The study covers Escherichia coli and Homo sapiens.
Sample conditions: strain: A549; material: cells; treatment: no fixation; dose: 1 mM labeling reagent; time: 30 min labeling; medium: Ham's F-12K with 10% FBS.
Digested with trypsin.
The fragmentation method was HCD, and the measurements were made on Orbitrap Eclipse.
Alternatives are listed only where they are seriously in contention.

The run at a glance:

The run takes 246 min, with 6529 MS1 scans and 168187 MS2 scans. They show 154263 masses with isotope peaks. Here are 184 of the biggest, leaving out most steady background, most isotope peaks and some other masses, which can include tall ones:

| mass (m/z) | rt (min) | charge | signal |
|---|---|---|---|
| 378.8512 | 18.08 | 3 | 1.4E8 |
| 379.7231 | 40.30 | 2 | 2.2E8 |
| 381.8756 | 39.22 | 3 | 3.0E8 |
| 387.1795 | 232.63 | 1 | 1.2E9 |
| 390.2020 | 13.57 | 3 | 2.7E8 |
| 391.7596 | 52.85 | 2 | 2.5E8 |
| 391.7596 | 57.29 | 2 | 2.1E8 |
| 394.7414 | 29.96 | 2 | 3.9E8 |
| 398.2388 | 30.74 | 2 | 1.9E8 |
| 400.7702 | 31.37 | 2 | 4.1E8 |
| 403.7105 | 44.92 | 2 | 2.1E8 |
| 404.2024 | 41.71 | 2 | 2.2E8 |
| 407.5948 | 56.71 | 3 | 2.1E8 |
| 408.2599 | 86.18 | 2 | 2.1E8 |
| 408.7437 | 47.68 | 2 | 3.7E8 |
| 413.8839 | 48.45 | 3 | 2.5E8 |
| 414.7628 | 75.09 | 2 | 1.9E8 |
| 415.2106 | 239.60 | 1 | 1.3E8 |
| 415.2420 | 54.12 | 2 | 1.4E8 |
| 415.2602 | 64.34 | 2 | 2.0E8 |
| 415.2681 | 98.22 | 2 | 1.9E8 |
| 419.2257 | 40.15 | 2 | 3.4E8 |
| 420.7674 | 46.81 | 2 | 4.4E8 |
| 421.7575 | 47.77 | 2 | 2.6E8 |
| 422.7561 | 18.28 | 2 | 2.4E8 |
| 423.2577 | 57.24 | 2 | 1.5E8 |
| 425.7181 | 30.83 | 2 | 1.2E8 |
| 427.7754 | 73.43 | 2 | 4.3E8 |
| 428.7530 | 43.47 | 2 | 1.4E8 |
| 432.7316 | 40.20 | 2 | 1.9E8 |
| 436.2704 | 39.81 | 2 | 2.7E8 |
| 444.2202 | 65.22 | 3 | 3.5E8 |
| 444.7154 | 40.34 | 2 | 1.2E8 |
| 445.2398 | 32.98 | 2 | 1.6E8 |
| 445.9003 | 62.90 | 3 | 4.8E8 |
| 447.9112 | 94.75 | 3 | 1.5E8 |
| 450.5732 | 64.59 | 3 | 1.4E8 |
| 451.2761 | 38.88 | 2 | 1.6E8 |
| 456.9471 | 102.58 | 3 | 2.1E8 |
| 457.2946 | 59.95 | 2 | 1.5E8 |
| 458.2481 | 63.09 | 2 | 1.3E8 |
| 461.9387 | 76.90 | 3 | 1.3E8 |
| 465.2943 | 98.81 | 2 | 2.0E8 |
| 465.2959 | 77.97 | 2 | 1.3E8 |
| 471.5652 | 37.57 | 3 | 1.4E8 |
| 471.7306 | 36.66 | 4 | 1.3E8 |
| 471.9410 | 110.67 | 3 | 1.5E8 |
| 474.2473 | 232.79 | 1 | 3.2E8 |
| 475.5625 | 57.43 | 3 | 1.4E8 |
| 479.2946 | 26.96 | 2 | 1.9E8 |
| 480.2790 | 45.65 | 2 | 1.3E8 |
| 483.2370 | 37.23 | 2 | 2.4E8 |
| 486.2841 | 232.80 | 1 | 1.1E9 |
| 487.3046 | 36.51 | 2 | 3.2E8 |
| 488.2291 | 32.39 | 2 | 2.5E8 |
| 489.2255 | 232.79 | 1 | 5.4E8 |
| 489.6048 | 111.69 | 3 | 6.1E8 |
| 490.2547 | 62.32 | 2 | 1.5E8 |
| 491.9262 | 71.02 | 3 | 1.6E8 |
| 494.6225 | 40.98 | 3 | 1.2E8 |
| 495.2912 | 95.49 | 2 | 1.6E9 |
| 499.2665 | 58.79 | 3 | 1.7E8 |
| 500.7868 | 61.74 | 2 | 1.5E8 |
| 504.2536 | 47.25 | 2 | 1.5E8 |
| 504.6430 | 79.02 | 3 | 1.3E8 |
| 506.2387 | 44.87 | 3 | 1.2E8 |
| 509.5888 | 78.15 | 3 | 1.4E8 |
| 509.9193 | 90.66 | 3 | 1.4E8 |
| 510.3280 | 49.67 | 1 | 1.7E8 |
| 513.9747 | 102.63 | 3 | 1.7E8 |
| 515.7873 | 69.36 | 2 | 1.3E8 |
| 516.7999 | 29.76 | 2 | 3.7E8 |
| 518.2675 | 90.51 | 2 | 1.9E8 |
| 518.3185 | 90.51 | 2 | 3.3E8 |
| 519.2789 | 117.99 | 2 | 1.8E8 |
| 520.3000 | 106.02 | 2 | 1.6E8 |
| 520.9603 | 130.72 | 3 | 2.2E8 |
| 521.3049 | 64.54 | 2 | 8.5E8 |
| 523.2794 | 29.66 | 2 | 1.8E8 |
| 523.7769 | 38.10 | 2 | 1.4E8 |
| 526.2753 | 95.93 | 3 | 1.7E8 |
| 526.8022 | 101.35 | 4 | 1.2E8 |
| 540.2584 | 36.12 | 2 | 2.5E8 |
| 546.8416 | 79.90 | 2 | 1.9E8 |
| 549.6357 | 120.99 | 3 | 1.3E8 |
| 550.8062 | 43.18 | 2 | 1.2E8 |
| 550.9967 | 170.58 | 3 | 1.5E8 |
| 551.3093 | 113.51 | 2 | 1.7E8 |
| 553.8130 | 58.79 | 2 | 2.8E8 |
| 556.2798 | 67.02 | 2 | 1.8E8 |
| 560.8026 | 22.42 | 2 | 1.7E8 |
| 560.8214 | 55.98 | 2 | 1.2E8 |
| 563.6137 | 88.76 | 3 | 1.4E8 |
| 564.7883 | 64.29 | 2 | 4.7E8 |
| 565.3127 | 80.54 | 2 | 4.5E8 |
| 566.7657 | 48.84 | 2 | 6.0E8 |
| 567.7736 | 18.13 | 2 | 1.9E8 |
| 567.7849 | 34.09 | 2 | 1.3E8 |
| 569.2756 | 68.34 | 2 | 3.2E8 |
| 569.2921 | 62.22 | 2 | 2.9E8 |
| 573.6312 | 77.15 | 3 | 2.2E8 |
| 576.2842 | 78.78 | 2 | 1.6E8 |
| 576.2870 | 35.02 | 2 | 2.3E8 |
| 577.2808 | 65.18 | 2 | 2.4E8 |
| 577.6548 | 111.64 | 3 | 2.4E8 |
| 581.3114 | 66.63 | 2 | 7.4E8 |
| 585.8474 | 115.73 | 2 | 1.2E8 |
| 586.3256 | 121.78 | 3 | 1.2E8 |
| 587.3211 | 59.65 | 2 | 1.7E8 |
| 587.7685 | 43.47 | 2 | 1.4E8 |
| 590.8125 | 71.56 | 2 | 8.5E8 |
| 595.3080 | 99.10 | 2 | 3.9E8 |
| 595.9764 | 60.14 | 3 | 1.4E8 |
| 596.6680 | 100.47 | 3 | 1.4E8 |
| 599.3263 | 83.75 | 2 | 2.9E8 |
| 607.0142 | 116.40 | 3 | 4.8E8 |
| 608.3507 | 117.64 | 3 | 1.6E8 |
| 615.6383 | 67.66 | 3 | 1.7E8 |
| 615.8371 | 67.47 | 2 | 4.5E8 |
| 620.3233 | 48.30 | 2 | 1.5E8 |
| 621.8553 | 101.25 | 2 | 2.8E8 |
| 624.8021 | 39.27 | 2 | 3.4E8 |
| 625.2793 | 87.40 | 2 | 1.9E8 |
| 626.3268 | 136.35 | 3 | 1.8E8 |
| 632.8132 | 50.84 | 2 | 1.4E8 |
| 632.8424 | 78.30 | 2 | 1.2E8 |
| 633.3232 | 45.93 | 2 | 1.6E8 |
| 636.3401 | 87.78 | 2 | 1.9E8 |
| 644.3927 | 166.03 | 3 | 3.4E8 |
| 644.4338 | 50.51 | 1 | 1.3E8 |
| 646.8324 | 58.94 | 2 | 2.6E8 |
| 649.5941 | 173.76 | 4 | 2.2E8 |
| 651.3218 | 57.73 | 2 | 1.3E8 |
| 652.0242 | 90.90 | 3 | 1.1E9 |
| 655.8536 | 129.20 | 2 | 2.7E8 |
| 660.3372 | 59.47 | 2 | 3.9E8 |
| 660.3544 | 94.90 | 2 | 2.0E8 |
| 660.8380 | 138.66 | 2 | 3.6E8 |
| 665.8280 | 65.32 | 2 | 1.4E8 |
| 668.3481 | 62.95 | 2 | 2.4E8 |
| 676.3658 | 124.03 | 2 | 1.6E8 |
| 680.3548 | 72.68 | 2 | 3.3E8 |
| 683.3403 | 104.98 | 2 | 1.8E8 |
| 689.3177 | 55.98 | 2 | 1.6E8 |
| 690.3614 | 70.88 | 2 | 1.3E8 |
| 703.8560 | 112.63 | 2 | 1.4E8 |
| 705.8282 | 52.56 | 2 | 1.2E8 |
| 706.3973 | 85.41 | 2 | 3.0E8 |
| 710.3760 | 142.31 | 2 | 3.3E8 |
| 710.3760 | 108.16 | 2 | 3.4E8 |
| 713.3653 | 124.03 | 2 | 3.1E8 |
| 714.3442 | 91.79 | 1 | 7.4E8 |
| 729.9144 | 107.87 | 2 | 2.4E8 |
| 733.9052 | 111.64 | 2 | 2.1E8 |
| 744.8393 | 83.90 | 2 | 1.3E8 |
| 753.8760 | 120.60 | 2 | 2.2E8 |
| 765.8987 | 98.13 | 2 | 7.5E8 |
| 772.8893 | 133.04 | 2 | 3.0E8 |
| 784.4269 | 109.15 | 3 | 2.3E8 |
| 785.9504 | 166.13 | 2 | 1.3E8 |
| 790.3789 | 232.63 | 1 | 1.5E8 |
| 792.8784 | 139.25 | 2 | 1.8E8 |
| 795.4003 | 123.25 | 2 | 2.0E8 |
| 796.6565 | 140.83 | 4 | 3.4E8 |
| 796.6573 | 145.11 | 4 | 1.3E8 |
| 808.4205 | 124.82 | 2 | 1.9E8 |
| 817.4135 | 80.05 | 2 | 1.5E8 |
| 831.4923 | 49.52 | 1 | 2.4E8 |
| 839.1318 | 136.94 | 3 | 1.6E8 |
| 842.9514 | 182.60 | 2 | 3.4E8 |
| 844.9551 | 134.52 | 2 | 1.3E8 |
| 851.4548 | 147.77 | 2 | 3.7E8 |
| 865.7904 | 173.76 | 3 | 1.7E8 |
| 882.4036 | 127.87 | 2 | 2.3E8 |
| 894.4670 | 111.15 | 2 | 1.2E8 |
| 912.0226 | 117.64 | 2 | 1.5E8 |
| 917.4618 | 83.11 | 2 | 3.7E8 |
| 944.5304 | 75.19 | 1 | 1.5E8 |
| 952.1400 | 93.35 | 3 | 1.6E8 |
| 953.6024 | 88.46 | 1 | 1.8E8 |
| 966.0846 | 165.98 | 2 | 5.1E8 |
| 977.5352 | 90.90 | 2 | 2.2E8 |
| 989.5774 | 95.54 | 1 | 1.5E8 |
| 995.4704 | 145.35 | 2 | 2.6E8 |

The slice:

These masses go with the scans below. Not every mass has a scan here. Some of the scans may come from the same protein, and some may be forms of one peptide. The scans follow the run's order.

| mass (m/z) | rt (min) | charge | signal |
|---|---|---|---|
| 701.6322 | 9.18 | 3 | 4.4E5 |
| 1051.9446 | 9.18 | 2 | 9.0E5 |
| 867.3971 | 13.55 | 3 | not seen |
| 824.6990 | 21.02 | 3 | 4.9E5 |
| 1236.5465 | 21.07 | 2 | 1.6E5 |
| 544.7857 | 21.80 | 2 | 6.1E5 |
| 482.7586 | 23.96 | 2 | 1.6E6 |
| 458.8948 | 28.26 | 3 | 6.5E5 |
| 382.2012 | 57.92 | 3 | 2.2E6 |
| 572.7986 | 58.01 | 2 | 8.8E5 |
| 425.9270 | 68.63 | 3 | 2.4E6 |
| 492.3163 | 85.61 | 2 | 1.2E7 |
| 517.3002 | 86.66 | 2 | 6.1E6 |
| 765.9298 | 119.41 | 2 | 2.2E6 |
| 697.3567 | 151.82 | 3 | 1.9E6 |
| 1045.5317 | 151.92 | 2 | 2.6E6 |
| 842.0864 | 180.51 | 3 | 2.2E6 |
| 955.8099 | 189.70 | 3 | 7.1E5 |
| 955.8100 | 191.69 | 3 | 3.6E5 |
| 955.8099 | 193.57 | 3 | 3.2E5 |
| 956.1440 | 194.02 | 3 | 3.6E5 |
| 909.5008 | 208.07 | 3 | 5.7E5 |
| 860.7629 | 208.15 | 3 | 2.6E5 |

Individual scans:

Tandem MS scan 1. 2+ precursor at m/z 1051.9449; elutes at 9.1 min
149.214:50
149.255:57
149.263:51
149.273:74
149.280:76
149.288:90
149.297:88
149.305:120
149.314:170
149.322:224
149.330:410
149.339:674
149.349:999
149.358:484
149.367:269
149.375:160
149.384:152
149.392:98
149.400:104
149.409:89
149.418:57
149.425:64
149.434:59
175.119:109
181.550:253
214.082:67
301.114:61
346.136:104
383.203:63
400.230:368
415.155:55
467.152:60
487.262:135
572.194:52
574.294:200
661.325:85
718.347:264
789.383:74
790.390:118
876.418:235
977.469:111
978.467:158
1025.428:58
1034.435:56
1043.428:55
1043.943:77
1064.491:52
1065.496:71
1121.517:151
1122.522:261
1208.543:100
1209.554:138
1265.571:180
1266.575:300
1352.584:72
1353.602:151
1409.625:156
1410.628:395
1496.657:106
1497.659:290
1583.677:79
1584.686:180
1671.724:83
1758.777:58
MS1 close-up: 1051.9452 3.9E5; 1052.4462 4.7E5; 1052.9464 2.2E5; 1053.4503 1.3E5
First choice: SSGNSSSSGSGSGSTSAGSSSPGAR - 99%
Ion assignments: 175.12 y1+ +R, 400.23 y4+ +PGA, 487.26 y5+ +S, 574.29 y6+ +S, 661.33 y7+ +S, 718.35 y8+ +G, 789.38 y9+ +A, 876.42 y10+ +S, 977.47 y11+ +T, 1064.49 y12+ +S, 1121.52 y13+ +G, 1208.54 y14+ +S, 1265.57 y15+ +G, 1409.63 y17+ +GS, 1496.66 y18+ +S, 1583.68 y19+ +S, 346.14 b4+, 383.20 y4-NH3+, 214.08 b3-H2O+, 415.16 b5-H2O+, 1043.43 prec-NH3++, 1209.55 y14+ isotope

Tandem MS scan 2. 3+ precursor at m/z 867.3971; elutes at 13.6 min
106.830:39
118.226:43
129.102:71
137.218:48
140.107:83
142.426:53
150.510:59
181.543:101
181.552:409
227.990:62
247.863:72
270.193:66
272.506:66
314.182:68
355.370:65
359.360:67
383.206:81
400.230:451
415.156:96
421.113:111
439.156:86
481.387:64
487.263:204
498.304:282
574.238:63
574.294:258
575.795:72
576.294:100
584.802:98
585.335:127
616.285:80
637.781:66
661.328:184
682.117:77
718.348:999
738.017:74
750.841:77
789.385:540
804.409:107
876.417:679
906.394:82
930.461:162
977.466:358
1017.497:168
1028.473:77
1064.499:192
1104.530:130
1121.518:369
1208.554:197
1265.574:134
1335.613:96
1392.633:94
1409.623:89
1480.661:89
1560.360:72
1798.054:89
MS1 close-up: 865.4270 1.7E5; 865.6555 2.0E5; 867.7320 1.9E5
Relative to scan 1, this peptide measures about 497.29 Da heavier. The peaks in common include that scan's y9+, y10+, y11+, y12+, y13+, y14+, y15+ and y17+.
First choice: KNAK[Propionyl]SSGNSSSSGSGSGSTSAGSSSPGAR - 90%
Ion assignments: 400.23 y4+, 487.26 y5+ +S, 574.29 y6+ +S, 661.33 y7+ +S, 718.35 y8+ +G, 789.39 y9+ +A, 876.42 y10+ +S, 977.47 y11+ +T, 1064.50 y12+ +S, 1121.52 y13+ +G, 1208.55 y14+ +S, 1265.57 y15+ +G, 1409.62 y17+ +GS, 314.18 b3+ +KNA, 498.30 b4+ +K[Propionyl], 585.34 b5+ +S, 930.46 b9+, 1017.50 b10+ +S, 1104.53 b11+ +S, 1335.61 b14+ +SGS, 1392.63 b15+ +G, 383.21 y4-NH3+, 616.29 b13-NH3++

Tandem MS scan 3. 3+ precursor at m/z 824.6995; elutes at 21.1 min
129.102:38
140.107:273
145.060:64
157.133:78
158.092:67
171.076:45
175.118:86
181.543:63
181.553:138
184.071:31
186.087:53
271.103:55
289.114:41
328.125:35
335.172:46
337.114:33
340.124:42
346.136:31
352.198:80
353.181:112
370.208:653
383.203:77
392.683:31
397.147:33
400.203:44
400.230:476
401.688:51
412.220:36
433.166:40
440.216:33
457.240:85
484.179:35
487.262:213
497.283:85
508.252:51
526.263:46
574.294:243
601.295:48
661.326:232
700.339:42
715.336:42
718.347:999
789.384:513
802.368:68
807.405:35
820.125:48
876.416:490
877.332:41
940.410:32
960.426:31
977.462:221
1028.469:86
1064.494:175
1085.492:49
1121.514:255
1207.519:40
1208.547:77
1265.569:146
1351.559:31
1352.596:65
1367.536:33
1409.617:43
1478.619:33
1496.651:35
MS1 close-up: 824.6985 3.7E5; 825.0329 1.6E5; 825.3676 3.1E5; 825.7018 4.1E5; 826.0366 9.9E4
Compared with scan 2, the neutral mass is about 128.09 Da lighter. The peaks in common include scan 2's y9+, y10+, y11+, y12+, y13+, y14+, y15+ and y17+. Moved by the same mass: scan 2's b3+ to 186.09 (b2+ here), b4+ to 370.21 (b3+ here), b5+ to 457.24 (b4+ here), b9+ to 802.37 (b8+ here), b14+ to 1207.52 (b13+ here).
First choice: NAK[Propionyl]SSGNSSSSGSGSGSTSAGSSSPGAR - 90%
Ion assignments: 175.12 y1+ +R, 400.23 y4+ +PGA, 487.26 y5+ +S, 574.29 y6+ +S, 661.33 y7+ +S, 718.35 y8+ +G, 789.38 y9+ +A, 876.42 y10+ +S, 977.46 y11+ +T, 1064.49 y12+ +S, 1121.51 y13+ +G, 1208.55 y14+ +S, 1265.57 y15+ +G, 1352.60 y16+ +S, 1409.62 y17+ +G, 1496.65 y18+ +S, 186.09 b2+ +NA, 370.21 b3+ +K[Propionyl], 457.24 b4+ +S, 601.30 b6+ +SG, 715.34 b7+ +N, 802.37 b8+ +S, 401.69 b8++, 1207.52 b13+, 1351.56 b15+ +GS, 383.20 y4-NH3+, 700.34 y8-H2O+, 352.20 b3-H2O+, 353.18 b3-NH3+, 440.22 b4-NH3+, 526.26 b5-H2O+, 392.68 b8-H2O++, 158.09 a2+, 145.06 int SG, 271.10 int NSS-H2O, 289.11 int NSS, 346.14 int SSGN

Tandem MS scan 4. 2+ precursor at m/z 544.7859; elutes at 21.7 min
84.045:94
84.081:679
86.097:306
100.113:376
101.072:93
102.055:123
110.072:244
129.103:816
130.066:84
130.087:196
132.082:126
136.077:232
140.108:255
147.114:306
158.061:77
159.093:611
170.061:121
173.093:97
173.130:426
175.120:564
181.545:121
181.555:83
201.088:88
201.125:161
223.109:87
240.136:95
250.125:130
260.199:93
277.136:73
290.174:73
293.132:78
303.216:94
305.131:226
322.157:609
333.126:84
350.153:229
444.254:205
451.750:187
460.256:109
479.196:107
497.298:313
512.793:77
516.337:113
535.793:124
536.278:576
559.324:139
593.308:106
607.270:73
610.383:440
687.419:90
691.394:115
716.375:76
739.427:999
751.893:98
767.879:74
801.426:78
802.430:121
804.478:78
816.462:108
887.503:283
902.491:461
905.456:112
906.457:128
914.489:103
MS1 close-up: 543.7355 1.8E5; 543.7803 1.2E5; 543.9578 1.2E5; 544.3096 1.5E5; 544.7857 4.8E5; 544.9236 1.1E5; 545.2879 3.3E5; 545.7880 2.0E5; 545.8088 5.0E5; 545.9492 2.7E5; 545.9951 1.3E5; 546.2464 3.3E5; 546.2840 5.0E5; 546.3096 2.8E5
First choice: WYELGHKR - 99%
Ion assignments: 175.12 y1+ +R, 303.22 y2+ +K, 497.30 y4+ +GH, 610.38 y5+ +L, 739.43 y6+ +E, 902.49 y7+ +Y, 451.75 y7++, 350.15 b2+ +WY, 479.20 b3+ +E, 322.16 a2+, 536.28 prec-NH3++, 84.05 immonium E-H2O, 84.08 immonium K-NH3, 86.10 immonium L/I, 102.06 immonium E, 110.07 immonium H, 136.08 immonium Y, 159.09 immonium W

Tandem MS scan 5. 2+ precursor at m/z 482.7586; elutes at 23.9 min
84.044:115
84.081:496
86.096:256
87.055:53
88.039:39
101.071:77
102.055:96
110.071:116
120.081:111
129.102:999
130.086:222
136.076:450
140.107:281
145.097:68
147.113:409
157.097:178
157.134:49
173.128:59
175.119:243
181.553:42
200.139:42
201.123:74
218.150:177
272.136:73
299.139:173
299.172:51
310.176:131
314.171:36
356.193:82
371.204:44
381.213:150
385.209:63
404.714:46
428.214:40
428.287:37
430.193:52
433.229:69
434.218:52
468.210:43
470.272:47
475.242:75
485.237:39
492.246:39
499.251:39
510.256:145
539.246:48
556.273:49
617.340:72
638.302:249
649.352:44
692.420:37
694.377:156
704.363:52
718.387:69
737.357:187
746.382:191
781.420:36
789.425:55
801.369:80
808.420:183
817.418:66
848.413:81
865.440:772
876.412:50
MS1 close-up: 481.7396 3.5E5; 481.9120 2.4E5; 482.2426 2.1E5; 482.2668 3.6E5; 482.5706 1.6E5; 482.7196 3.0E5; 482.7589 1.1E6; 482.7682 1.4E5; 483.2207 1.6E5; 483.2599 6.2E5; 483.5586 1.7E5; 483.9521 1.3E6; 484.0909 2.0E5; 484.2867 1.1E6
First choice: VGNK[Propionyl]EAYK - 90%
Ion assignments: 147.11 y1+ +K, 310.18 y2+ +Y, 381.21 y3+ +A, 510.26 y4+ +E, 694.38 y5+ +K[Propionyl], 808.42 y6+ +N, 404.71 y6++, 865.44 y7+ +G, 433.23 y7++, 157.10 b2+ +VG, 130.09 y1-NH3+, 492.25 y4-H2O+, 848.41 y7-NH3+, 129.10 a2+, 299.17 int NK[Propionyl], 314.17 int K[Propionyl]E, 356.19 int GNK[Propionyl], 385.21 int K[Propionyl]EA, 428.21 int NK[Propionyl]E, 485.24 int GNK[Propionyl]E, 499.25 int NK[Propionyl]EA, 84.04 immonium E-H2O, 84.08 immonium K-NH3, 87.06 immonium N, 102.06 immonium E, 136.08 immonium Y

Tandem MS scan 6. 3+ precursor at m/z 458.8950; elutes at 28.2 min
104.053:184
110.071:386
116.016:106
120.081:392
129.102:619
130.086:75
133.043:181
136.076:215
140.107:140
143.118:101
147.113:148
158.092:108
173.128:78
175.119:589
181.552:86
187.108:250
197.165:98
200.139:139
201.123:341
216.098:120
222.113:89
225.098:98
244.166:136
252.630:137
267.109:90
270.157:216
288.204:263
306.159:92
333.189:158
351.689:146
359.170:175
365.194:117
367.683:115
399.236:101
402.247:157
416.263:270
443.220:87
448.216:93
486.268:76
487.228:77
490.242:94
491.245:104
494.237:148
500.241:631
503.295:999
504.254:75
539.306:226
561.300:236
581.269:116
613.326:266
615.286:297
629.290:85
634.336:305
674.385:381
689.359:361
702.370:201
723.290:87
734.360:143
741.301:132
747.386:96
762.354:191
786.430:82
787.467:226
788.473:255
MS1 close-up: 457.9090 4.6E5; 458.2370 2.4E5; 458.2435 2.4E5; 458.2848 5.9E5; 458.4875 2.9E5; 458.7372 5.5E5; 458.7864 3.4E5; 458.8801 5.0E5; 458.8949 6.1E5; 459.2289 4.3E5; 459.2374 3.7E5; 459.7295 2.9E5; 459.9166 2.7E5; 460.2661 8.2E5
First choice: SDRQQFLGHMR - 99%
Ion assignments: 175.12 y1+ +R, 306.16 y2+ +M, 443.22 y3+ +H, 222.11 y3++, 500.24 y4+ +G, 613.33 y5+ +L, 359.17 b3+ +SDR, 487.23 b4+ +Q, 615.29 b5+ +Q, 762.35 b6+ +F, 158.09 y1-NH3+, 734.36 a6+, 104.05 immonium M, 110.07 immonium H, 120.08 immonium F
Likely also present: KLILDSAR (2+), giving 333.19 y3+, 448.22 y4+, 561.30 y5+, 674.39 y6+, 787.47 y7+

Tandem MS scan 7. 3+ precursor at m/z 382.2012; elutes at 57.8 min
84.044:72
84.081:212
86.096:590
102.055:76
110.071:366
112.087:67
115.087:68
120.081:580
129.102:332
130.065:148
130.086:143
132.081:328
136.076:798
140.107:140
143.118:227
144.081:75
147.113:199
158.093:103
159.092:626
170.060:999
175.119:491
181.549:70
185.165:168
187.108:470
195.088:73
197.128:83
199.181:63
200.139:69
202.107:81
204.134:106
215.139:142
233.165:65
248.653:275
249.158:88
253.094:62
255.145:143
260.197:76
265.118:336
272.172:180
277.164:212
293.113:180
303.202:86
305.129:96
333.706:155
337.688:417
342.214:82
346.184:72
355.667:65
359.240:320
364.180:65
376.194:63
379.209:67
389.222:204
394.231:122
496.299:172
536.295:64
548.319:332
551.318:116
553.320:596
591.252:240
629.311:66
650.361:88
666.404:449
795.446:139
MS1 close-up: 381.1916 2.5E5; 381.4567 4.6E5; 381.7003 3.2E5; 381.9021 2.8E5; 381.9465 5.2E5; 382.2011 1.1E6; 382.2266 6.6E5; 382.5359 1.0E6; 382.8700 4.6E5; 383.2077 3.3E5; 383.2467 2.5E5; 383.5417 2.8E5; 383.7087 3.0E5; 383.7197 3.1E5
Against scan 4, the neutral mass is about 56.02 Da heavier. Shared peaks include that scan's y1+. Moved by the same mass: that scan's y2+ to 359.24, y4+ to 553.32, y5+ to 666.40, y6+ to 795.45.
First choice: WYELGHK[Propionyl]R - 90%
Ion assignments: 175.12 y1+ +R, 359.24 y2+ +K[Propionyl], 496.30 y3+ +H, 248.65 y3++, 553.32 y4+ +G, 277.16 y4++, 666.40 y5+ +L, 333.71 y5++, 795.45 y6+ +E, 158.09 y1-NH3+, 342.21 y2-NH3+, 536.30 y4-NH3+, 389.22 y6-H2O++, 376.19 prec-H2O+++, 195.09 int GH, 265.12 int YE-CO, 293.11 int YE, 379.21 int GHK[Propionyl], 84.04 immonium E-H2O, 86.10 immonium L/I, 102.06 immonium E, 110.07 immonium H, 112.09 immonium R-NH3, 136.08 immonium Y, 159.09 immonium W

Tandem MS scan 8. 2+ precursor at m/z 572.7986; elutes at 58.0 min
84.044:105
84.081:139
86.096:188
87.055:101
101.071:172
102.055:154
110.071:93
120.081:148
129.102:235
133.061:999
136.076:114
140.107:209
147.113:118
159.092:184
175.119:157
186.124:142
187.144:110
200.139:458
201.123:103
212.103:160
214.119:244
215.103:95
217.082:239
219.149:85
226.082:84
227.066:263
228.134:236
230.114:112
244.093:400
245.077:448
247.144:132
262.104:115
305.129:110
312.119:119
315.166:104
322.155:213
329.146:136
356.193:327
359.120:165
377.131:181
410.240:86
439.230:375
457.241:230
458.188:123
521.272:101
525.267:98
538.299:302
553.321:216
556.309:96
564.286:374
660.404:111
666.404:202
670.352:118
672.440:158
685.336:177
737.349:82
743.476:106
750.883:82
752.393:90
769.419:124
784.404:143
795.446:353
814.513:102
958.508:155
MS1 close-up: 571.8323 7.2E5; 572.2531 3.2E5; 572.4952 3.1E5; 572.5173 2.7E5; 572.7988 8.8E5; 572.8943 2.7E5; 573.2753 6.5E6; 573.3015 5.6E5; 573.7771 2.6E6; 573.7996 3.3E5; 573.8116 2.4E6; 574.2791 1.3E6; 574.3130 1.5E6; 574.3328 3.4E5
The same neutral mass as scan 7, at another charge and at about the same time. Shared peaks include scan 7's y1+, y4+, y5+ and y6+.
First choice: WYELGHK[Propionyl]R - 70%; else something unlisted - 30%
Ion assignments: 175.12 y1+ +R, 553.32 y4+ +GHK[Propionyl], 666.40 y5+ +L, 795.45 y6+ +E, 958.51 y7+ +Y, 322.16 a2+, 564.29 prec-NH3++, 84.04 immonium E-H2O, 86.10 immonium L/I, 102.06 immonium E, 110.07 immonium H, 136.08 immonium Y, 159.09 immonium W

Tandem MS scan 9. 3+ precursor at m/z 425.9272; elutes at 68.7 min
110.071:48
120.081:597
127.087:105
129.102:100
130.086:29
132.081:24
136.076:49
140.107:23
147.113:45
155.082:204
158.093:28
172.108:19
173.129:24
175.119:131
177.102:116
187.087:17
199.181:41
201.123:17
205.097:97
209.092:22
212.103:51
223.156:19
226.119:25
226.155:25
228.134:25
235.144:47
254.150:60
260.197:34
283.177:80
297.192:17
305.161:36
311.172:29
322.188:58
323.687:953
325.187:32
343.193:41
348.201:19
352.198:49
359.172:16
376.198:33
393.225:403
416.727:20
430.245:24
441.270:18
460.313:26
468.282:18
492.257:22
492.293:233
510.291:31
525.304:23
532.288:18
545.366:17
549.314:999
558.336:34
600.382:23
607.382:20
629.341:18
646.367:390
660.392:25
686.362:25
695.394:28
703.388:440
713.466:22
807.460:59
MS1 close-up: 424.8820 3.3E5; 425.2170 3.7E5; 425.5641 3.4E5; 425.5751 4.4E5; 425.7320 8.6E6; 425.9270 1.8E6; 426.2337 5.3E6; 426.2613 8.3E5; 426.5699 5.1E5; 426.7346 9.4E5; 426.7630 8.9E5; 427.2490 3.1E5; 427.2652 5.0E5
First choice: LLNKFDK[Propionyl]TIK - 75%; else something unlisted - 25%
Ion assignments: 147.11 y1+ +K, 260.20 y2+ +I, 545.37 y4+ +K[Propionyl]T, 660.39 y5+ +D, 807.46 y6+ +F, 468.28 y7++ +K, 525.30 y8++ +N, 129.10 y1-H2O+, 130.09 y1-NH3+, 322.19 y5-NH3++, 226.16 b4-H2O++, 199.18 a2+, 120.08 immonium F

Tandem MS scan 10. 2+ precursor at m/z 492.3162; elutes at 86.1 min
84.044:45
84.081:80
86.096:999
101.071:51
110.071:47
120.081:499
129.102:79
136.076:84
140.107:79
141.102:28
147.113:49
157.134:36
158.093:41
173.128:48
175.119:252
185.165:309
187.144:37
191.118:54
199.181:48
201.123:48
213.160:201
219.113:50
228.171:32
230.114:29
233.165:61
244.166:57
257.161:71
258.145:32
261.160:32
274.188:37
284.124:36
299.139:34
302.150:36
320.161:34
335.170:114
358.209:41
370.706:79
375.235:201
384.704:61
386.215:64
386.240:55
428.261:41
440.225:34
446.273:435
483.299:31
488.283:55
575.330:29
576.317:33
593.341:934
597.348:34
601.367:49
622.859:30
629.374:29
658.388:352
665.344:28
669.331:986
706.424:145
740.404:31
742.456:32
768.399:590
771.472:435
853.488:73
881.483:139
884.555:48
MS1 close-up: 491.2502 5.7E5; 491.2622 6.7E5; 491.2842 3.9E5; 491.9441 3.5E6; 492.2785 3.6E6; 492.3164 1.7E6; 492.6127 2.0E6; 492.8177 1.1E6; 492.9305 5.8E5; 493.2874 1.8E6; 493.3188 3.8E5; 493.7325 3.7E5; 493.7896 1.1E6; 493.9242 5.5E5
First choice: VLLGLK[Propionyl]ER - 90%
Ion assignments: 175.12 y1+ +R, 488.28 y3+ +K[Propionyl]E, 601.37 y4+ +L, 658.39 y5+ +G, 771.47 y6+ +L, 386.24 y6++, 884.56 y7+ +L, 213.16 b2+ +VL, 158.09 y1-NH3+, 185.17 a2+, 84.04 immonium E-H2O, 86.10 immonium L/I

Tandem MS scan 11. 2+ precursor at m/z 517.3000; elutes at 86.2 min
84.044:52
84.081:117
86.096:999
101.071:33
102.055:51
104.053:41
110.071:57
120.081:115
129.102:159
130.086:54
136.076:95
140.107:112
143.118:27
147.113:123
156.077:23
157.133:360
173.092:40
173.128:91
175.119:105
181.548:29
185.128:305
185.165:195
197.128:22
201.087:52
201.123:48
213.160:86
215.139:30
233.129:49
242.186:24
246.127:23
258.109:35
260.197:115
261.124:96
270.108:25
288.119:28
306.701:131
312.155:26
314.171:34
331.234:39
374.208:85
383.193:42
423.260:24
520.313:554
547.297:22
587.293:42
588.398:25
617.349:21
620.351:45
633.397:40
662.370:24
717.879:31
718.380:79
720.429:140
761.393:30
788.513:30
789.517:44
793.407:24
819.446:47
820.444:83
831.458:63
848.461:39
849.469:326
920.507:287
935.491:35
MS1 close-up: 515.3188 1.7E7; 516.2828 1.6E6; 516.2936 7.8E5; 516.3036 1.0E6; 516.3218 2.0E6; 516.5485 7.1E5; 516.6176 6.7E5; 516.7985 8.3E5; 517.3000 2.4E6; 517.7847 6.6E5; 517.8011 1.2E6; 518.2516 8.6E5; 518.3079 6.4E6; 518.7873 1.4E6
First choice: IAESIPYLK - 99%
Ion assignments: 147.11 y1+ +K, 260.20 y2+ +L, 423.26 y3+ +Y, 520.31 y4+ +P, 633.40 y5+ +I, 720.43 y6+ +S, 849.47 y7+ +E, 920.51 y8+ +A, 185.13 b2+ +IA, 314.17 b3+ +E, 129.10 y1-H2O+, 130.09 y1-NH3+, 242.19 y2-H2O+, 831.46 y7-H2O+, 383.19 b4-H2O+, 157.13 a2+, 173.09 int AE-CO, 173.13 int SI-CO, 201.09 int AE, 201.12 int SI, 233.13 int PY-CO, 261.12 int PY, 270.11 int AES-H2O, 288.12 int AES, 374.21 int IPY, 84.04 immonium E-H2O, 84.08 immonium K-NH3, 86.10 immonium L/I, 102.06 immonium E, 136.08 immonium Y

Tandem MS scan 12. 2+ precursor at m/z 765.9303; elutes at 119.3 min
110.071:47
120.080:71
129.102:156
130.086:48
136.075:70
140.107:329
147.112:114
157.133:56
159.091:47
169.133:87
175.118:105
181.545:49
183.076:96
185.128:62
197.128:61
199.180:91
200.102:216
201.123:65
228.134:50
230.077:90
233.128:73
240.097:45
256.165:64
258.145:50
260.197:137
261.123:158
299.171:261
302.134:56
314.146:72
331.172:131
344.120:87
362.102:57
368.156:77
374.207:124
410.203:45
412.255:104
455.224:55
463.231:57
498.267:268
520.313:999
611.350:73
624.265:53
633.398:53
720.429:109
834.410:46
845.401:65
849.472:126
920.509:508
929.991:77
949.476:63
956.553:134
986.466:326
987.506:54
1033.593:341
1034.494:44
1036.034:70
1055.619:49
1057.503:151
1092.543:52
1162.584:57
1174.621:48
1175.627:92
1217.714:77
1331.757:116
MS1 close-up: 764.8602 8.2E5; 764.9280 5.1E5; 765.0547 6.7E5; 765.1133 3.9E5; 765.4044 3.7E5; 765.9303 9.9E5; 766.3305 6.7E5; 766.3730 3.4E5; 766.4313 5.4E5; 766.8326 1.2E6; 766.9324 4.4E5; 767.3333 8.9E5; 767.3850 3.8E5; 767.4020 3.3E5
Relative to scan 11, the neutral mass is about 497.26 Da heavier. The peaks in common include that scan's y1+, y2+, y4+, y5+, y6+, y7+ and y8+.
First choice: AQNK[Propionyl]IAESIPYLK - 90%
Ion assignments: 147.11 y1+ +K, 260.20 y2+ +L, 520.31 y4+ +PY, 633.40 y5+ +I, 720.43 y6+ +S, 849.47 y7+ +E, 920.51 y8+ +A, 1033.59 y9+ +I, 1217.71 y10+ +K[Propionyl], 1331.76 y11+ +N, 200.10 b2+ +AQ, 314.15 b3+ +N, 498.27 b4+ +K[Propionyl], 611.35 b5+ +I, 129.10 y1-H2O+, 130.09 y1-NH3+, 183.08 b2-NH3+, 157.13 int IA-CO, 185.13 int IA, 201.12 int SI, 233.13 int PY-CO, 261.12 int PY, 299.17 int NK[Propionyl], 374.21 int IPY, 412.26 int NK[Propionyl]I, 136.08 immonium Y

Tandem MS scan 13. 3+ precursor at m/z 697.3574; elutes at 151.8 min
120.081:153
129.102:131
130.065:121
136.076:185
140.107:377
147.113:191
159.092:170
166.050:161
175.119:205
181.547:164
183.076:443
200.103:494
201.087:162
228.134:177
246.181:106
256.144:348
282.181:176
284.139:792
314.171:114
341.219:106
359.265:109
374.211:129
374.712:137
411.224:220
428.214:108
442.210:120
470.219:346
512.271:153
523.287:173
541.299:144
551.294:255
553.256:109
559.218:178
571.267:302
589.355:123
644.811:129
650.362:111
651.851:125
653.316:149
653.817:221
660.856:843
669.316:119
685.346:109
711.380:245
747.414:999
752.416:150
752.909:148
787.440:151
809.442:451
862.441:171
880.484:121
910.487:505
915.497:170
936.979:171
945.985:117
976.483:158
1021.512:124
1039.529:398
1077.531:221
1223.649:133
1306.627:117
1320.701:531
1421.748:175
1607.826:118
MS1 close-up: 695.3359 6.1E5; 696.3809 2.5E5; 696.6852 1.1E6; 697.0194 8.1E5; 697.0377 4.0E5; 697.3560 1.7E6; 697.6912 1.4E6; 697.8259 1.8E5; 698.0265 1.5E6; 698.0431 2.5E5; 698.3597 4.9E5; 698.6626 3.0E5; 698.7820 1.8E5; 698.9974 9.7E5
First choice: AQPWWTPK[Propionyl]ETGYTELVK - 90%
Ion assignments: 147.11 y1+ +K, 246.18 y2+ +V, 359.27 y3+ +L, 589.36 y5+ +TE, 752.42 y6+ +Y, 809.44 y7+ +G, 910.49 y8+ +T, 1039.53 y9+ +E, 1223.65 y10+ +K[Propionyl], 1320.70 y11+ +P, 660.86 y11++, 1421.75 y12+ +T, 711.38 y12++, 1607.83 y13+ +W, 945.99 y15++ +PW, 200.10 b2+ +AQ, 669.32 b5+ +PWW, 129.10 y1-H2O+, 1021.51 y9-H2O+, 651.85 y11-H2O++, 936.98 y15-H2O++, 183.08 b2-NH3+, 256.14 int PW-CO, 282.18 int PK[Propionyl], 284.14 int PW, 314.17 int K[Propionyl]E, 411.22 int PK[Propionyl]E, 470.22 int PWW, 512.27 int TPK[Propionyl]E, 571.27 int PWWT, 136.08 immonium Y, 159.09 immonium W

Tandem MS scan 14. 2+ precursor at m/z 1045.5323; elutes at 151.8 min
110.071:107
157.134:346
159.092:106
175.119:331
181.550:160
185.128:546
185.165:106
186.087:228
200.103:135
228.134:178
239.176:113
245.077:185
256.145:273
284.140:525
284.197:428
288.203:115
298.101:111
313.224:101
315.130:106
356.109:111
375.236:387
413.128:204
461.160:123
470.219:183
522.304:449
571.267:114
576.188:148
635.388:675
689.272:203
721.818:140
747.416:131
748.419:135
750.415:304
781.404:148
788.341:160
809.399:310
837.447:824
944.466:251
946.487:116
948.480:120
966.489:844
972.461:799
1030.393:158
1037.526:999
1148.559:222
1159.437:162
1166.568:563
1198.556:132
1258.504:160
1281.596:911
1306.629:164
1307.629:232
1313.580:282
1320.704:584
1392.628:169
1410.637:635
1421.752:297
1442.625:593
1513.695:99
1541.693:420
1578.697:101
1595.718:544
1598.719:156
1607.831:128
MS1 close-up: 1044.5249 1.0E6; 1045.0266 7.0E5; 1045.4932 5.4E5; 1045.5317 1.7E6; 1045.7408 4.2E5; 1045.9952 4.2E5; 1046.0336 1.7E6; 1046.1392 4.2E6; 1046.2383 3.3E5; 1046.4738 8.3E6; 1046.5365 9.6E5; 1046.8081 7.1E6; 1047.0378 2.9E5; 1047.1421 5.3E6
First choice: AQPWWTPKETGYTELVK[Propionyl] - 40%; else something unlisted - 60%
Ion assignments: 1320.70 y11+, 1421.75 y12+ +T, 1607.83 y13+ +W, 200.10 b2+ +AQ, 944.47 b16++, 185.13 y1-H2O+, 284.20 y2-H2O+, 159.09 immonium W

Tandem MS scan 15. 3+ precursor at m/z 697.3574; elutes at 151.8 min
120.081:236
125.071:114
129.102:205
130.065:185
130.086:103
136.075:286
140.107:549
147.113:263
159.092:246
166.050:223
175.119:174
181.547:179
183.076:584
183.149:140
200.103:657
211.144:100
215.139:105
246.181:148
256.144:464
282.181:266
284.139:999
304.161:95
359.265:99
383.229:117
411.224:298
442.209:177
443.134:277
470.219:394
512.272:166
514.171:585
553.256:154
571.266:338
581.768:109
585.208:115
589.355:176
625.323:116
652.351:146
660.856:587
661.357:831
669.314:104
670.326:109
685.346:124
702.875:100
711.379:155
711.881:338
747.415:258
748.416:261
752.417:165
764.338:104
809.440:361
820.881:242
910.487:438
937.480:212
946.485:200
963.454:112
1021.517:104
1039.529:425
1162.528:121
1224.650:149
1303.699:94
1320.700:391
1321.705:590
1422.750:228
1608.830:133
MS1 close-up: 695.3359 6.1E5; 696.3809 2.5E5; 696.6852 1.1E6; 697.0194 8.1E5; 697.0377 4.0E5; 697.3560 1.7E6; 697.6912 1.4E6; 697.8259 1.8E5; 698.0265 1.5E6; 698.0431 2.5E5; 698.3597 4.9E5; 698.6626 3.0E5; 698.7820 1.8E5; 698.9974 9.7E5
Same precursor as scan 13 and at about the same time. Recurring here: that scan's y5+, y6+, y7+, y8+, y9+, y11+, y11++ and y12++.
First choice: AQPWWTPK[Propionyl]ETGYTELVK - 90%
Ion assignments: 147.11 y1+ +K, 246.18 y2+ +V, 359.27 y3+ +L, 589.36 y5+ +TE, 752.42 y6+ +Y, 809.44 y7+ +G, 910.49 y8+ +T, 1039.53 y9+ +E, 1320.70 y11+ +PK[Propionyl], 660.86 y11++, 711.38 y12++ +T, 200.10 b2+ +AQ, 669.31 b5+ +PWW, 129.10 y1-H2O+, 130.09 y1-NH3+, 1021.52 y9-H2O+, 937.48 y15-NH3++, 183.08 b2-NH3+, 383.23 int TPK[Propionyl], 411.22 int PK[Propionyl]E, 470.22 int PWW, 512.27 int TPK[Propionyl]E, 571.27 int PWWT, 136.08 immonium Y, 159.09 immonium W, 661.36 y11++ isotope, 1321.71 y11+ isotope

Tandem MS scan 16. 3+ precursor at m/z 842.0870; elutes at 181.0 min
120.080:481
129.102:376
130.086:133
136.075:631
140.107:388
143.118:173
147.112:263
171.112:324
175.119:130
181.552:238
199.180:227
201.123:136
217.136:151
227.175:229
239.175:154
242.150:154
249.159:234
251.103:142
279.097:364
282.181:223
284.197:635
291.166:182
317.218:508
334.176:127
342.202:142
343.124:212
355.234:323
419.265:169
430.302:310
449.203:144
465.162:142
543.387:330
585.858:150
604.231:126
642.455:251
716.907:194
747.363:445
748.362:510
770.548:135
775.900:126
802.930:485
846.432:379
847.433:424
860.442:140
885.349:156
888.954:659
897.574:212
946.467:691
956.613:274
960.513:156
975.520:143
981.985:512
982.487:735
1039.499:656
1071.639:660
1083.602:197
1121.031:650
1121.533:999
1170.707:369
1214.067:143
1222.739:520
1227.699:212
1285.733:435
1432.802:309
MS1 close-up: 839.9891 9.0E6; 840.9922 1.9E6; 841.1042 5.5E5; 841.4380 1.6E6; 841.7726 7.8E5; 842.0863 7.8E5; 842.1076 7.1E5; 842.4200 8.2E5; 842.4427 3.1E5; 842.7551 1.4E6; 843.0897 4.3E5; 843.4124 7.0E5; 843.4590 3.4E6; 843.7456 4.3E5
First choice: LGIYDADGDGDFDVDDAKVLLGLK - 99%
Ion assignments: 147.11 y1+ +K, 317.22 y3+ +GL, 430.30 y4+ +L, 543.39 y5+ +L, 642.46 y6+ +V, 770.55 y7+ +K, 956.61 y9+ +DA, 1071.64 y10+ +D, 1170.71 y11+ +V, 585.86 y11++, 1285.73 y12+ +D, 1432.80 y13+ +F, 716.91 y13++, 802.93 y15++ +GD, 860.44 y16++ +D, 888.95 y17++ +G, 946.47 y18++ +D, 981.99 y19++ +A, 1039.50 y20++ +D, 1121.03 y21++ +Y, 171.11 b2+ +LG, 284.20 b3+ +I, 129.10 y1-H2O+, 130.09 y1-NH3+, 143.12 a2+, 199.18 int LL-CO, 227.18 int LL, 251.10 int YD-CO, 279.10 int YD, 334.18 int GIY, 449.20 int GIYD, 465.16 int YDAD, 120.08 immonium F, 136.08 immonium Y, 982.49 y19++ isotope, 1121.53 y21++ isotope

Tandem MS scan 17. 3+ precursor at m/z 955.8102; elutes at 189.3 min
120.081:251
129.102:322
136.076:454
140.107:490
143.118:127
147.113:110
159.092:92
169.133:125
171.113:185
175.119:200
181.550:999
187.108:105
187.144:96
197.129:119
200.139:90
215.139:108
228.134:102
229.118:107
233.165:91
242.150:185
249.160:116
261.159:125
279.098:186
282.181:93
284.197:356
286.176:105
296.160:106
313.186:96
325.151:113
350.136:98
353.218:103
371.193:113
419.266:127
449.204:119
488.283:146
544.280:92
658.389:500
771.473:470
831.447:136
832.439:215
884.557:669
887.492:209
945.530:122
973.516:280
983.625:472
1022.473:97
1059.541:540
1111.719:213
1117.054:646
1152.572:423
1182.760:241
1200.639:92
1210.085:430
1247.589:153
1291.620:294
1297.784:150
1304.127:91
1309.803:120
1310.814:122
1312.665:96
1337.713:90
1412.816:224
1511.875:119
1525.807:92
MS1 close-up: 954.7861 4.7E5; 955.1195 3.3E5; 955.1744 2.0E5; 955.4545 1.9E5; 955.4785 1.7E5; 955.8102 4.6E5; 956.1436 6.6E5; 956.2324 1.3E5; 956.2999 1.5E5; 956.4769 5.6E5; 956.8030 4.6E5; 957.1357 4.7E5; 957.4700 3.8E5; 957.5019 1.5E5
Relative to scan 10, this peptide measures about 1881.79 Da heavier. Recurring here: that scan's y1+, y3+, y5+, y6+ and y7+.
First choice: LGIYDADGDGDFDVDDAKVLLGLK[Propionyl]ER - 90%
Ion assignments: 175.12 y1+ +R, 488.28 y3+ +K[Propionyl]E, 658.39 y5+ +GL, 771.47 y6+ +L, 884.56 y7+ +L, 983.63 y8+ +V, 1111.72 y9+ +K, 1182.76 y10+ +A, 1297.78 y11+ +D, 1412.82 y12+ +D, 1511.88 y13+ +V, 887.49 y15++ +FD, 973.52 y17++ +GD, 1059.54 y19++ +GD, 1117.05 y20++ +D, 1152.57 y21++ +A, 1210.09 y22++ +D, 1291.62 y23++ +Y, 171.11 b2+ +LG, 284.20 b3+ +I, 544.28 b5-H2O+, 143.12 a2+, 200.14 int AK, 279.10 int YD, 350.14 int YDA, 449.20 int GIYD, 120.08 immonium F, 136.08 immonium Y

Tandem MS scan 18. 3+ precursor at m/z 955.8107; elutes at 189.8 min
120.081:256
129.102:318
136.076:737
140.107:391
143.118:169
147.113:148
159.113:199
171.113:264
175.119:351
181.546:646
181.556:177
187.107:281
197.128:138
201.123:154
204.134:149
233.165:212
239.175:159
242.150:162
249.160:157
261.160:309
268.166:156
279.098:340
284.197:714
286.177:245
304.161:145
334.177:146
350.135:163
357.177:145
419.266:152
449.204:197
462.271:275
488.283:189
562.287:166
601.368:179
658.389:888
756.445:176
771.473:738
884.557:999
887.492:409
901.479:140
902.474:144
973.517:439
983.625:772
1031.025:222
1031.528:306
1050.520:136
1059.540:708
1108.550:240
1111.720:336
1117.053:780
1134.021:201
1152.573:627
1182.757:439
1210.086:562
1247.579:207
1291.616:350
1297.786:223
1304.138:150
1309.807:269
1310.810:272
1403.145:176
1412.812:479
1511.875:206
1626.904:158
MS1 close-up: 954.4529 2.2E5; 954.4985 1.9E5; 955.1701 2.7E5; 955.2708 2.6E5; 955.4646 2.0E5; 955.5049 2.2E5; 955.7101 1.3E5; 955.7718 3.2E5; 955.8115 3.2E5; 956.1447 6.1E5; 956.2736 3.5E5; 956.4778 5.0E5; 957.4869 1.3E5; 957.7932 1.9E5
The same precursor as scan 17. The peaks in common include that scan's y13+, y15++, y17++, y19++, y20++, y21++, y22++ and y23++.
First choice: LGIYDADGDGDFDVDDAKVLLGLK[Propionyl]ER - 90%
Ion assignments: 175.12 y1+ +R, 304.16 y2+ +E, 488.28 y3+ +K[Propionyl], 601.37 y4+ +L, 658.39 y5+ +G, 771.47 y6+ +L, 884.56 y7+ +L, 983.63 y8+ +V, 1111.72 y9+ +K, 1182.76 y10+ +A, 1297.79 y11+ +D, 1412.81 y12+ +D, 1511.88 y13+ +V, 756.45 y13++, 1626.90 y14+ +D, 887.49 y15++ +F, 973.52 y17++ +GD, 1031.03 y18++ +D, 1059.54 y19++ +G, 1117.05 y20++ +D, 1152.57 y21++ +A, 1210.09 y22++ +D, 1291.62 y23++ +Y, 171.11 b2+ +LG, 284.20 b3+ +I, 562.29 b5+ +YD, 143.12 a2+, 279.10 int YD, 334.18 int GIY, 350.14 int YDA, 449.20 int GIYD, 120.08 immonium F, 136.08 immonium Y, 1031.53 y18++ isotope

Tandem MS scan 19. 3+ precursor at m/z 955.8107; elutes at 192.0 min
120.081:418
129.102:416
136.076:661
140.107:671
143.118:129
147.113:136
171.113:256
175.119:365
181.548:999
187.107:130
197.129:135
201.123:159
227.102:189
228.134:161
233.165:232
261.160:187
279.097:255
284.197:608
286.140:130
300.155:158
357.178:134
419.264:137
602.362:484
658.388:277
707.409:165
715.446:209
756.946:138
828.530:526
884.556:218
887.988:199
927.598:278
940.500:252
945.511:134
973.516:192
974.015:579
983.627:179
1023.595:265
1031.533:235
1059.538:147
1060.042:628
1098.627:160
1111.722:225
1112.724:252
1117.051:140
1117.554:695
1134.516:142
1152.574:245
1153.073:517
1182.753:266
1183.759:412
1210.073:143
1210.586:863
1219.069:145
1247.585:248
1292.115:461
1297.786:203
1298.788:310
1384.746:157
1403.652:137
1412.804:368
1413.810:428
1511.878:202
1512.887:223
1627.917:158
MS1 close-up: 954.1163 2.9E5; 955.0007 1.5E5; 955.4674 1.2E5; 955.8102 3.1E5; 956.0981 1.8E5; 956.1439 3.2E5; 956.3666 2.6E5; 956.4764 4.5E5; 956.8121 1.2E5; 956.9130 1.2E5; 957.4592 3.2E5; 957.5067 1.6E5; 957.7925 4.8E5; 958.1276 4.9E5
The same precursor as scan 18, but 2 min later. A modification may sit on another residue here, which would move the fragments between the two sites. The peaks in common include scan 18's y10+, y11+, y12+, y13+, y17++, y19++, y20++ and y21++.
First choice: LGIYDADGDGDFDVDDAK[Propionyl]VLLGLKER - 90%
Ion assignments: 175.12 y1+ +R, 602.36 y5+, 715.45 y6+ +L, 828.53 y7+ +L, 927.60 y8+ +V, 1111.72 y9+ +K[Propionyl], 1182.75 y10+ +A, 1297.79 y11+ +D, 1412.80 y12+ +D, 1511.88 y13+ +V, 973.52 y17++, 1059.54 y19++ +GD, 1117.05 y20++ +D, 1152.57 y21++ +A, 171.11 b2+ +LG, 284.20 b3+ +I, 143.12 a2+, 120.08 immonium F, 136.08 immonium Y, 1112.72 y9+ isotope, 1153.07 y21++ isotope, 1298.79 y11+ isotope, 1413.81 y12+ isotope, 1512.89 y13+ isotope

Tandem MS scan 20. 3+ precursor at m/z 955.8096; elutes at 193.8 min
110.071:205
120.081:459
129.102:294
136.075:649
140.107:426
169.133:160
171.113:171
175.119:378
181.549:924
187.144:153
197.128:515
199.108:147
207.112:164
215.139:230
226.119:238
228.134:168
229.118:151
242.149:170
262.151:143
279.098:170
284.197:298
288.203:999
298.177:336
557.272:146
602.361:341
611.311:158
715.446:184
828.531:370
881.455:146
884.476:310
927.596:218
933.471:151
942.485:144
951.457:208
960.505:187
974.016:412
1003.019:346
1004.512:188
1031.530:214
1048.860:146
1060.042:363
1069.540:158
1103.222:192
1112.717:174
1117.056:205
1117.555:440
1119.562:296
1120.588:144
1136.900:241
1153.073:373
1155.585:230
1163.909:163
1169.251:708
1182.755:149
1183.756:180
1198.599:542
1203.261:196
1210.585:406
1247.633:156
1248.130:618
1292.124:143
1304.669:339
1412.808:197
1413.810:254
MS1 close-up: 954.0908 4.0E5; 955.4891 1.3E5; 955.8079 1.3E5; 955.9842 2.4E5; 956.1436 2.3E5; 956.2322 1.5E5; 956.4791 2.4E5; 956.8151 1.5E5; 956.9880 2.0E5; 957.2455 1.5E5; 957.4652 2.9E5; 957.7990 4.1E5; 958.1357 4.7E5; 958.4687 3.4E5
First choice: LGIYDADGDGDFDVDDAK[Propionyl]VLLGLKER - 40%; else something unlisted - 60%
Ion assignments: 175.12 y1+ +R, 602.36 y5+, 715.45 y6+ +L, 828.53 y7+ +L, 927.60 y8+ +V, 1182.76 y10+ +AK[Propionyl], 1412.81 y12+ +DD, 1117.06 y20++, 171.11 b2+ +LG, 284.20 b3+ +I, 120.08 immonium F, 136.08 immonium Y, 1117.56 y20++ isotope, 1183.76 y10+ isotope, 1413.81 y12+ isotope

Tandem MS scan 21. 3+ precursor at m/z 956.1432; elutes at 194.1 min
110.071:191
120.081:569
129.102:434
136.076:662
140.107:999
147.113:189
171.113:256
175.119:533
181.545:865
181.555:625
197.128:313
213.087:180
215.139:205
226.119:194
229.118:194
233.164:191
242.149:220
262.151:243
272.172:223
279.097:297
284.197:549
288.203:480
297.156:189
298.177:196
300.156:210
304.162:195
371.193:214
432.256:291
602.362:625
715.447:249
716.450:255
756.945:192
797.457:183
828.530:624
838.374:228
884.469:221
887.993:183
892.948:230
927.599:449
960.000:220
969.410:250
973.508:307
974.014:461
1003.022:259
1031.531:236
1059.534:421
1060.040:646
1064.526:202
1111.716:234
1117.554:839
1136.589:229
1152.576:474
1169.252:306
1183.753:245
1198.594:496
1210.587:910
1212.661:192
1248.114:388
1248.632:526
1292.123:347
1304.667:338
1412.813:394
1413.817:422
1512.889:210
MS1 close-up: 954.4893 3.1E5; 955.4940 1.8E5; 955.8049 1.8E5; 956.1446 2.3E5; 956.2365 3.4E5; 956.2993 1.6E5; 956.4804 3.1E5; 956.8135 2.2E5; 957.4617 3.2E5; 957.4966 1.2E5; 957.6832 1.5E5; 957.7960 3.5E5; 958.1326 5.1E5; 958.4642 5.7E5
Relative to scan 18, the neutral mass is about 1.00 Da heavier. The peaks in common include scan 18's b2+, b3+, y1+ and y2+. Moved by the same mass, divided by the ion's charge: scan 18's y4+ to 602.36 (y5+ here), y10+ to 1183.75, y12+ to 1413.82, y13+ to 1512.89, y13++ to 756.95.
First choice: LGIYDADGDGDFDVDDAK[Carbamidomethyl]VLLGLKER - 70%; else something unlisted - 30%
Ion assignments: 175.12 y1+ +R, 304.16 y2+ +E, 432.26 y3+ +K, 602.36 y5+ +GL, 715.45 y6+ +L, 828.53 y7+ +L, 927.60 y8+ +V, 1183.75 y10+ +AK[Carbamidomethyl], 1413.82 y12+ +DD, 1512.89 y13+ +V, 756.95 y13++, 887.99 y15++ +FD, 974.01 y17++ +GD, 1031.53 y18++ +D, 1060.04 y19++ +G, 1117.55 y20++ +D, 1210.59 y22++ +DA, 1292.12 y23++ +Y, 171.11 b2+ +LG, 284.20 b3+ +I, 279.10 int YD, 120.08 immonium F, 136.08 immonium Y

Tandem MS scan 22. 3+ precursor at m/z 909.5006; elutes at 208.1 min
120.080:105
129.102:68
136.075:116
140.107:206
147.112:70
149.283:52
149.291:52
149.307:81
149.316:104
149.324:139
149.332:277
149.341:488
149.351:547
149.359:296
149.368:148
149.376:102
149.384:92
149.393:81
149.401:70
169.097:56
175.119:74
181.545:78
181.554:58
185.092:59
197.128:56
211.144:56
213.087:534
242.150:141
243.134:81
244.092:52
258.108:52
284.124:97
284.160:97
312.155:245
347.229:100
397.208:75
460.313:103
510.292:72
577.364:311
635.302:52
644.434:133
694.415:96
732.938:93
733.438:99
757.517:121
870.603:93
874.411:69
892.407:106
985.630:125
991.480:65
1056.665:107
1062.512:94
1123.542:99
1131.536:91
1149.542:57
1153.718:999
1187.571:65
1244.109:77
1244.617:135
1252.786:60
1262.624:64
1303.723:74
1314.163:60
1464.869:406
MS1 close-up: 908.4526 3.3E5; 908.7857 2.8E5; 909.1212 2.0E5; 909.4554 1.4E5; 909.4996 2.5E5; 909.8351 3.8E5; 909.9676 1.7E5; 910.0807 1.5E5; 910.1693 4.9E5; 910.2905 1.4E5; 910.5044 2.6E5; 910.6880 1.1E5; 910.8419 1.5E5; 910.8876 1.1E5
First choice: GAIETYQEVASLPDVPADLLK[Propionyl]LSLK - 90%
Ion assignments: 147.11 y1+ +K, 347.23 y3+ +SL, 460.31 y4+ +L, 644.43 y5+ +K[Propionyl], 757.52 y6+ +L, 870.60 y7+ +L, 985.63 y8+ +D, 1056.67 y9+ +A, 1153.72 y10+ +P, 577.36 y10++, 1252.79 y11+ +V, 1464.87 y13+ +PD, 732.94 y13++, 242.15 b3+ +GAI, 635.30 b6+ +ETY, 892.41 b8+ +QE, 991.48 b9+ +V, 1062.51 b10+ +A, 1149.54 b11+ +S, 1262.62 b12+ +L, 129.10 y1-H2O+, 1131.54 b11-H2O+, 1244.62 b12-H2O+, 169.10 int PA, 185.09 int PD-CO, 197.13 int VP, 211.14 int LP, 213.09 int PD, 243.13 int IE, 258.11 int QE, 284.12 int PAD, 312.16 int PDV, 397.21 int PADL, 510.29 int PADLL, 694.42 int PADLLK[Propionyl], 136.08 immonium Y, 733.44 y13++ isotope

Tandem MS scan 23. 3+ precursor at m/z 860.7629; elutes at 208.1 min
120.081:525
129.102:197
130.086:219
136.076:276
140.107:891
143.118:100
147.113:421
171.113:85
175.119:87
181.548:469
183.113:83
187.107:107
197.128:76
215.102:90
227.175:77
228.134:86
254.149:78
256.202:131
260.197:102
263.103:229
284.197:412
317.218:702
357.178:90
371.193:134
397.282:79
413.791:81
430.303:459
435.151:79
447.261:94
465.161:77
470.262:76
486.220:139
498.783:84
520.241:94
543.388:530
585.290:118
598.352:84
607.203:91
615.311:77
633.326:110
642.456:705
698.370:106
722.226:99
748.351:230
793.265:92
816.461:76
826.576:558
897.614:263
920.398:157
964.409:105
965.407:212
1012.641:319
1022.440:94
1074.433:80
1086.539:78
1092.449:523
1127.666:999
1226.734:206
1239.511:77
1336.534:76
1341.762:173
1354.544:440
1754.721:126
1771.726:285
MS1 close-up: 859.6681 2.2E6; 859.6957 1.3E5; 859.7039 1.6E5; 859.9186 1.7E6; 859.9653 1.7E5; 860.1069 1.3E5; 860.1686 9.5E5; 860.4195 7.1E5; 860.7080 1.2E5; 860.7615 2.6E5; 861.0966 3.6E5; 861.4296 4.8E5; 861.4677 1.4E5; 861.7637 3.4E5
Compared with scan 16, the neutral mass is about 56.03 Da heavier. The peaks in common include that scan's b2+, b3+, y1+, y3+, y4+, y5+ and y6+. Shifted by that mass: scan 16's y7+ to 826.58, y9+ to 1012.64, y10+ to 1127.67, y11+ to 1226.73, y12+ to 1341.76.
First choice: LGIYDADGDGDFDVDDAK[Propionyl]VLLGLK - 90%
Ion assignments: 147.11 y1+ +K, 260.20 y2+ +L, 317.22 y3+ +G, 430.30 y4+ +L, 543.39 y5+ +L, 642.46 y6+ +V, 826.58 y7+ +K[Propionyl], 413.79 y7++, 897.61 y8+ +A, 1012.64 y9+ +D, 1127.67 y10+ +D, 1226.73 y11+ +V, 1341.76 y12+ +D, 171.11 b2+ +LG, 284.20 b3+ +I, 447.26 b4+ +Y, 633.33 b6+ +DA, 748.35 b7+ +D, 920.40 b9+ +GD, 1092.45 b11+ +GD, 1239.51 b12+ +F, 1354.54 b13+ +D, 129.10 y1-H2O+, 130.09 y1-NH3+, 615.31 b6-H2O+, 1074.43 b11-H2O+, 1336.53 b13-H2O+, 143.12 a2+, 256.20 a3+, 187.11 int DV-CO, 215.10 int DV, 227.18 int LL, 263.10 int DF, 371.19 int DAK[Propionyl], 397.28 int K[Propionyl]VL, 435.15 int DGDF, 465.16 int YDAD, 470.26 int DAK[Propionyl]V, 486.22 int DDAK[Propionyl], 120.08 immonium F, 136.08 immonium Y

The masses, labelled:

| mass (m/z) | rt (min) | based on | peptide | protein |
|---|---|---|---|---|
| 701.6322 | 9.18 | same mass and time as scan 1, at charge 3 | SSGNSSSSGSGSGSTSAGSSSPGAR | ASPH |
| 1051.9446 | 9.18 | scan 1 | SSGNSSSSGSGSGSTSAGSSSPGAR | ASPH |
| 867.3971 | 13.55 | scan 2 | KNAK[Propionyl]SSGNSSSSGSGSGSTSAGSSSPGAR | ASPH |
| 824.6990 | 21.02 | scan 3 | NAK[Propionyl]SSGNSSSSGSGSGSTSAGSSSPGAR | ASPH |
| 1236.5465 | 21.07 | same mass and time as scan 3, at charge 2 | NAK[Propionyl]SSGNSSSSGSGSGSTSAGSSSPGAR | ASPH |
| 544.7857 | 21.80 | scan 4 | WYELGHKR | ASPH |
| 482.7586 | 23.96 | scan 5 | VGNK[Propionyl]EAYK | ASPH |
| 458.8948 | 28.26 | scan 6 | SDRQQFLGHMR | ASPH |
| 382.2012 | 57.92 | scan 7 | WYELGHK[Propionyl]R | ASPH |
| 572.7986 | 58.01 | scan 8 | WYELGHK[Propionyl]R (uncertain) | ASPH, if the peptide is right |
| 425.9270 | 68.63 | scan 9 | LLNKFDK[Propionyl]TIK (uncertain) | ASPH, if the peptide is right |
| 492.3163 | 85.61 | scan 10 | VLLGLK[Propionyl]ER | ASPH |
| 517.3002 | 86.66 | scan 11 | IAESIPYLK | ASPH |
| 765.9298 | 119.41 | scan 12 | AQNK[Propionyl]IAESIPYLK | ASPH |
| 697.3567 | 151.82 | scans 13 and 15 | AQPWWTPK[Propionyl]ETGYTELVK | ASPH |
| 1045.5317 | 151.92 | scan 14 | AQPWWTPKETGYTELVK[Propionyl] (only a guess) | ASPH, if the peptide is right |
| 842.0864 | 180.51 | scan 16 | LGIYDADGDGDFDVDDAKVLLGLK | ASPH |
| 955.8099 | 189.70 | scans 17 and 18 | LGIYDADGDGDFDVDDAKVLLGLK[Propionyl]ER | ASPH |
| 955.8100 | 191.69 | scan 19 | LGIYDADGDGDFDVDDAK[Propionyl]VLLGLKER | ASPH |
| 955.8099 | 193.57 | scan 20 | LGIYDADGDGDFDVDDAK[Propionyl]VLLGLKER (only a guess) | ASPH, if the peptide is right |
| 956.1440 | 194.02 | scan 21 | LGIYDADGDGDFDVDDAK[Carbamidomethyl]VLLGLKER (uncertain) | ASPH, if the peptide is right |
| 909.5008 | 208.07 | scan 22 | GAIETYQEVASLPDVPADLLK[Propionyl]LSLK | ASPH |
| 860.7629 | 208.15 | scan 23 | LGIYDADGDGDFDVDDAK[Propionyl]VLLGLK | ASPH |

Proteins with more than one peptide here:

- Scans 1, 2, 3, 4, 5, 6, 7, 10, 11, 12, 13, 15, 16, 17, 18, 19, 22 and 23: 13 peptides of Aspartyl/asparaginyl beta-hydroxylase (ASPH, Q12797). These scans cover residues 5-33, 87-112, 400-424, 427-437, 500-512, 538-553 and 572-588 of its 758 residues. Scans 8, 9, 14, 20 and 21 may belong here too.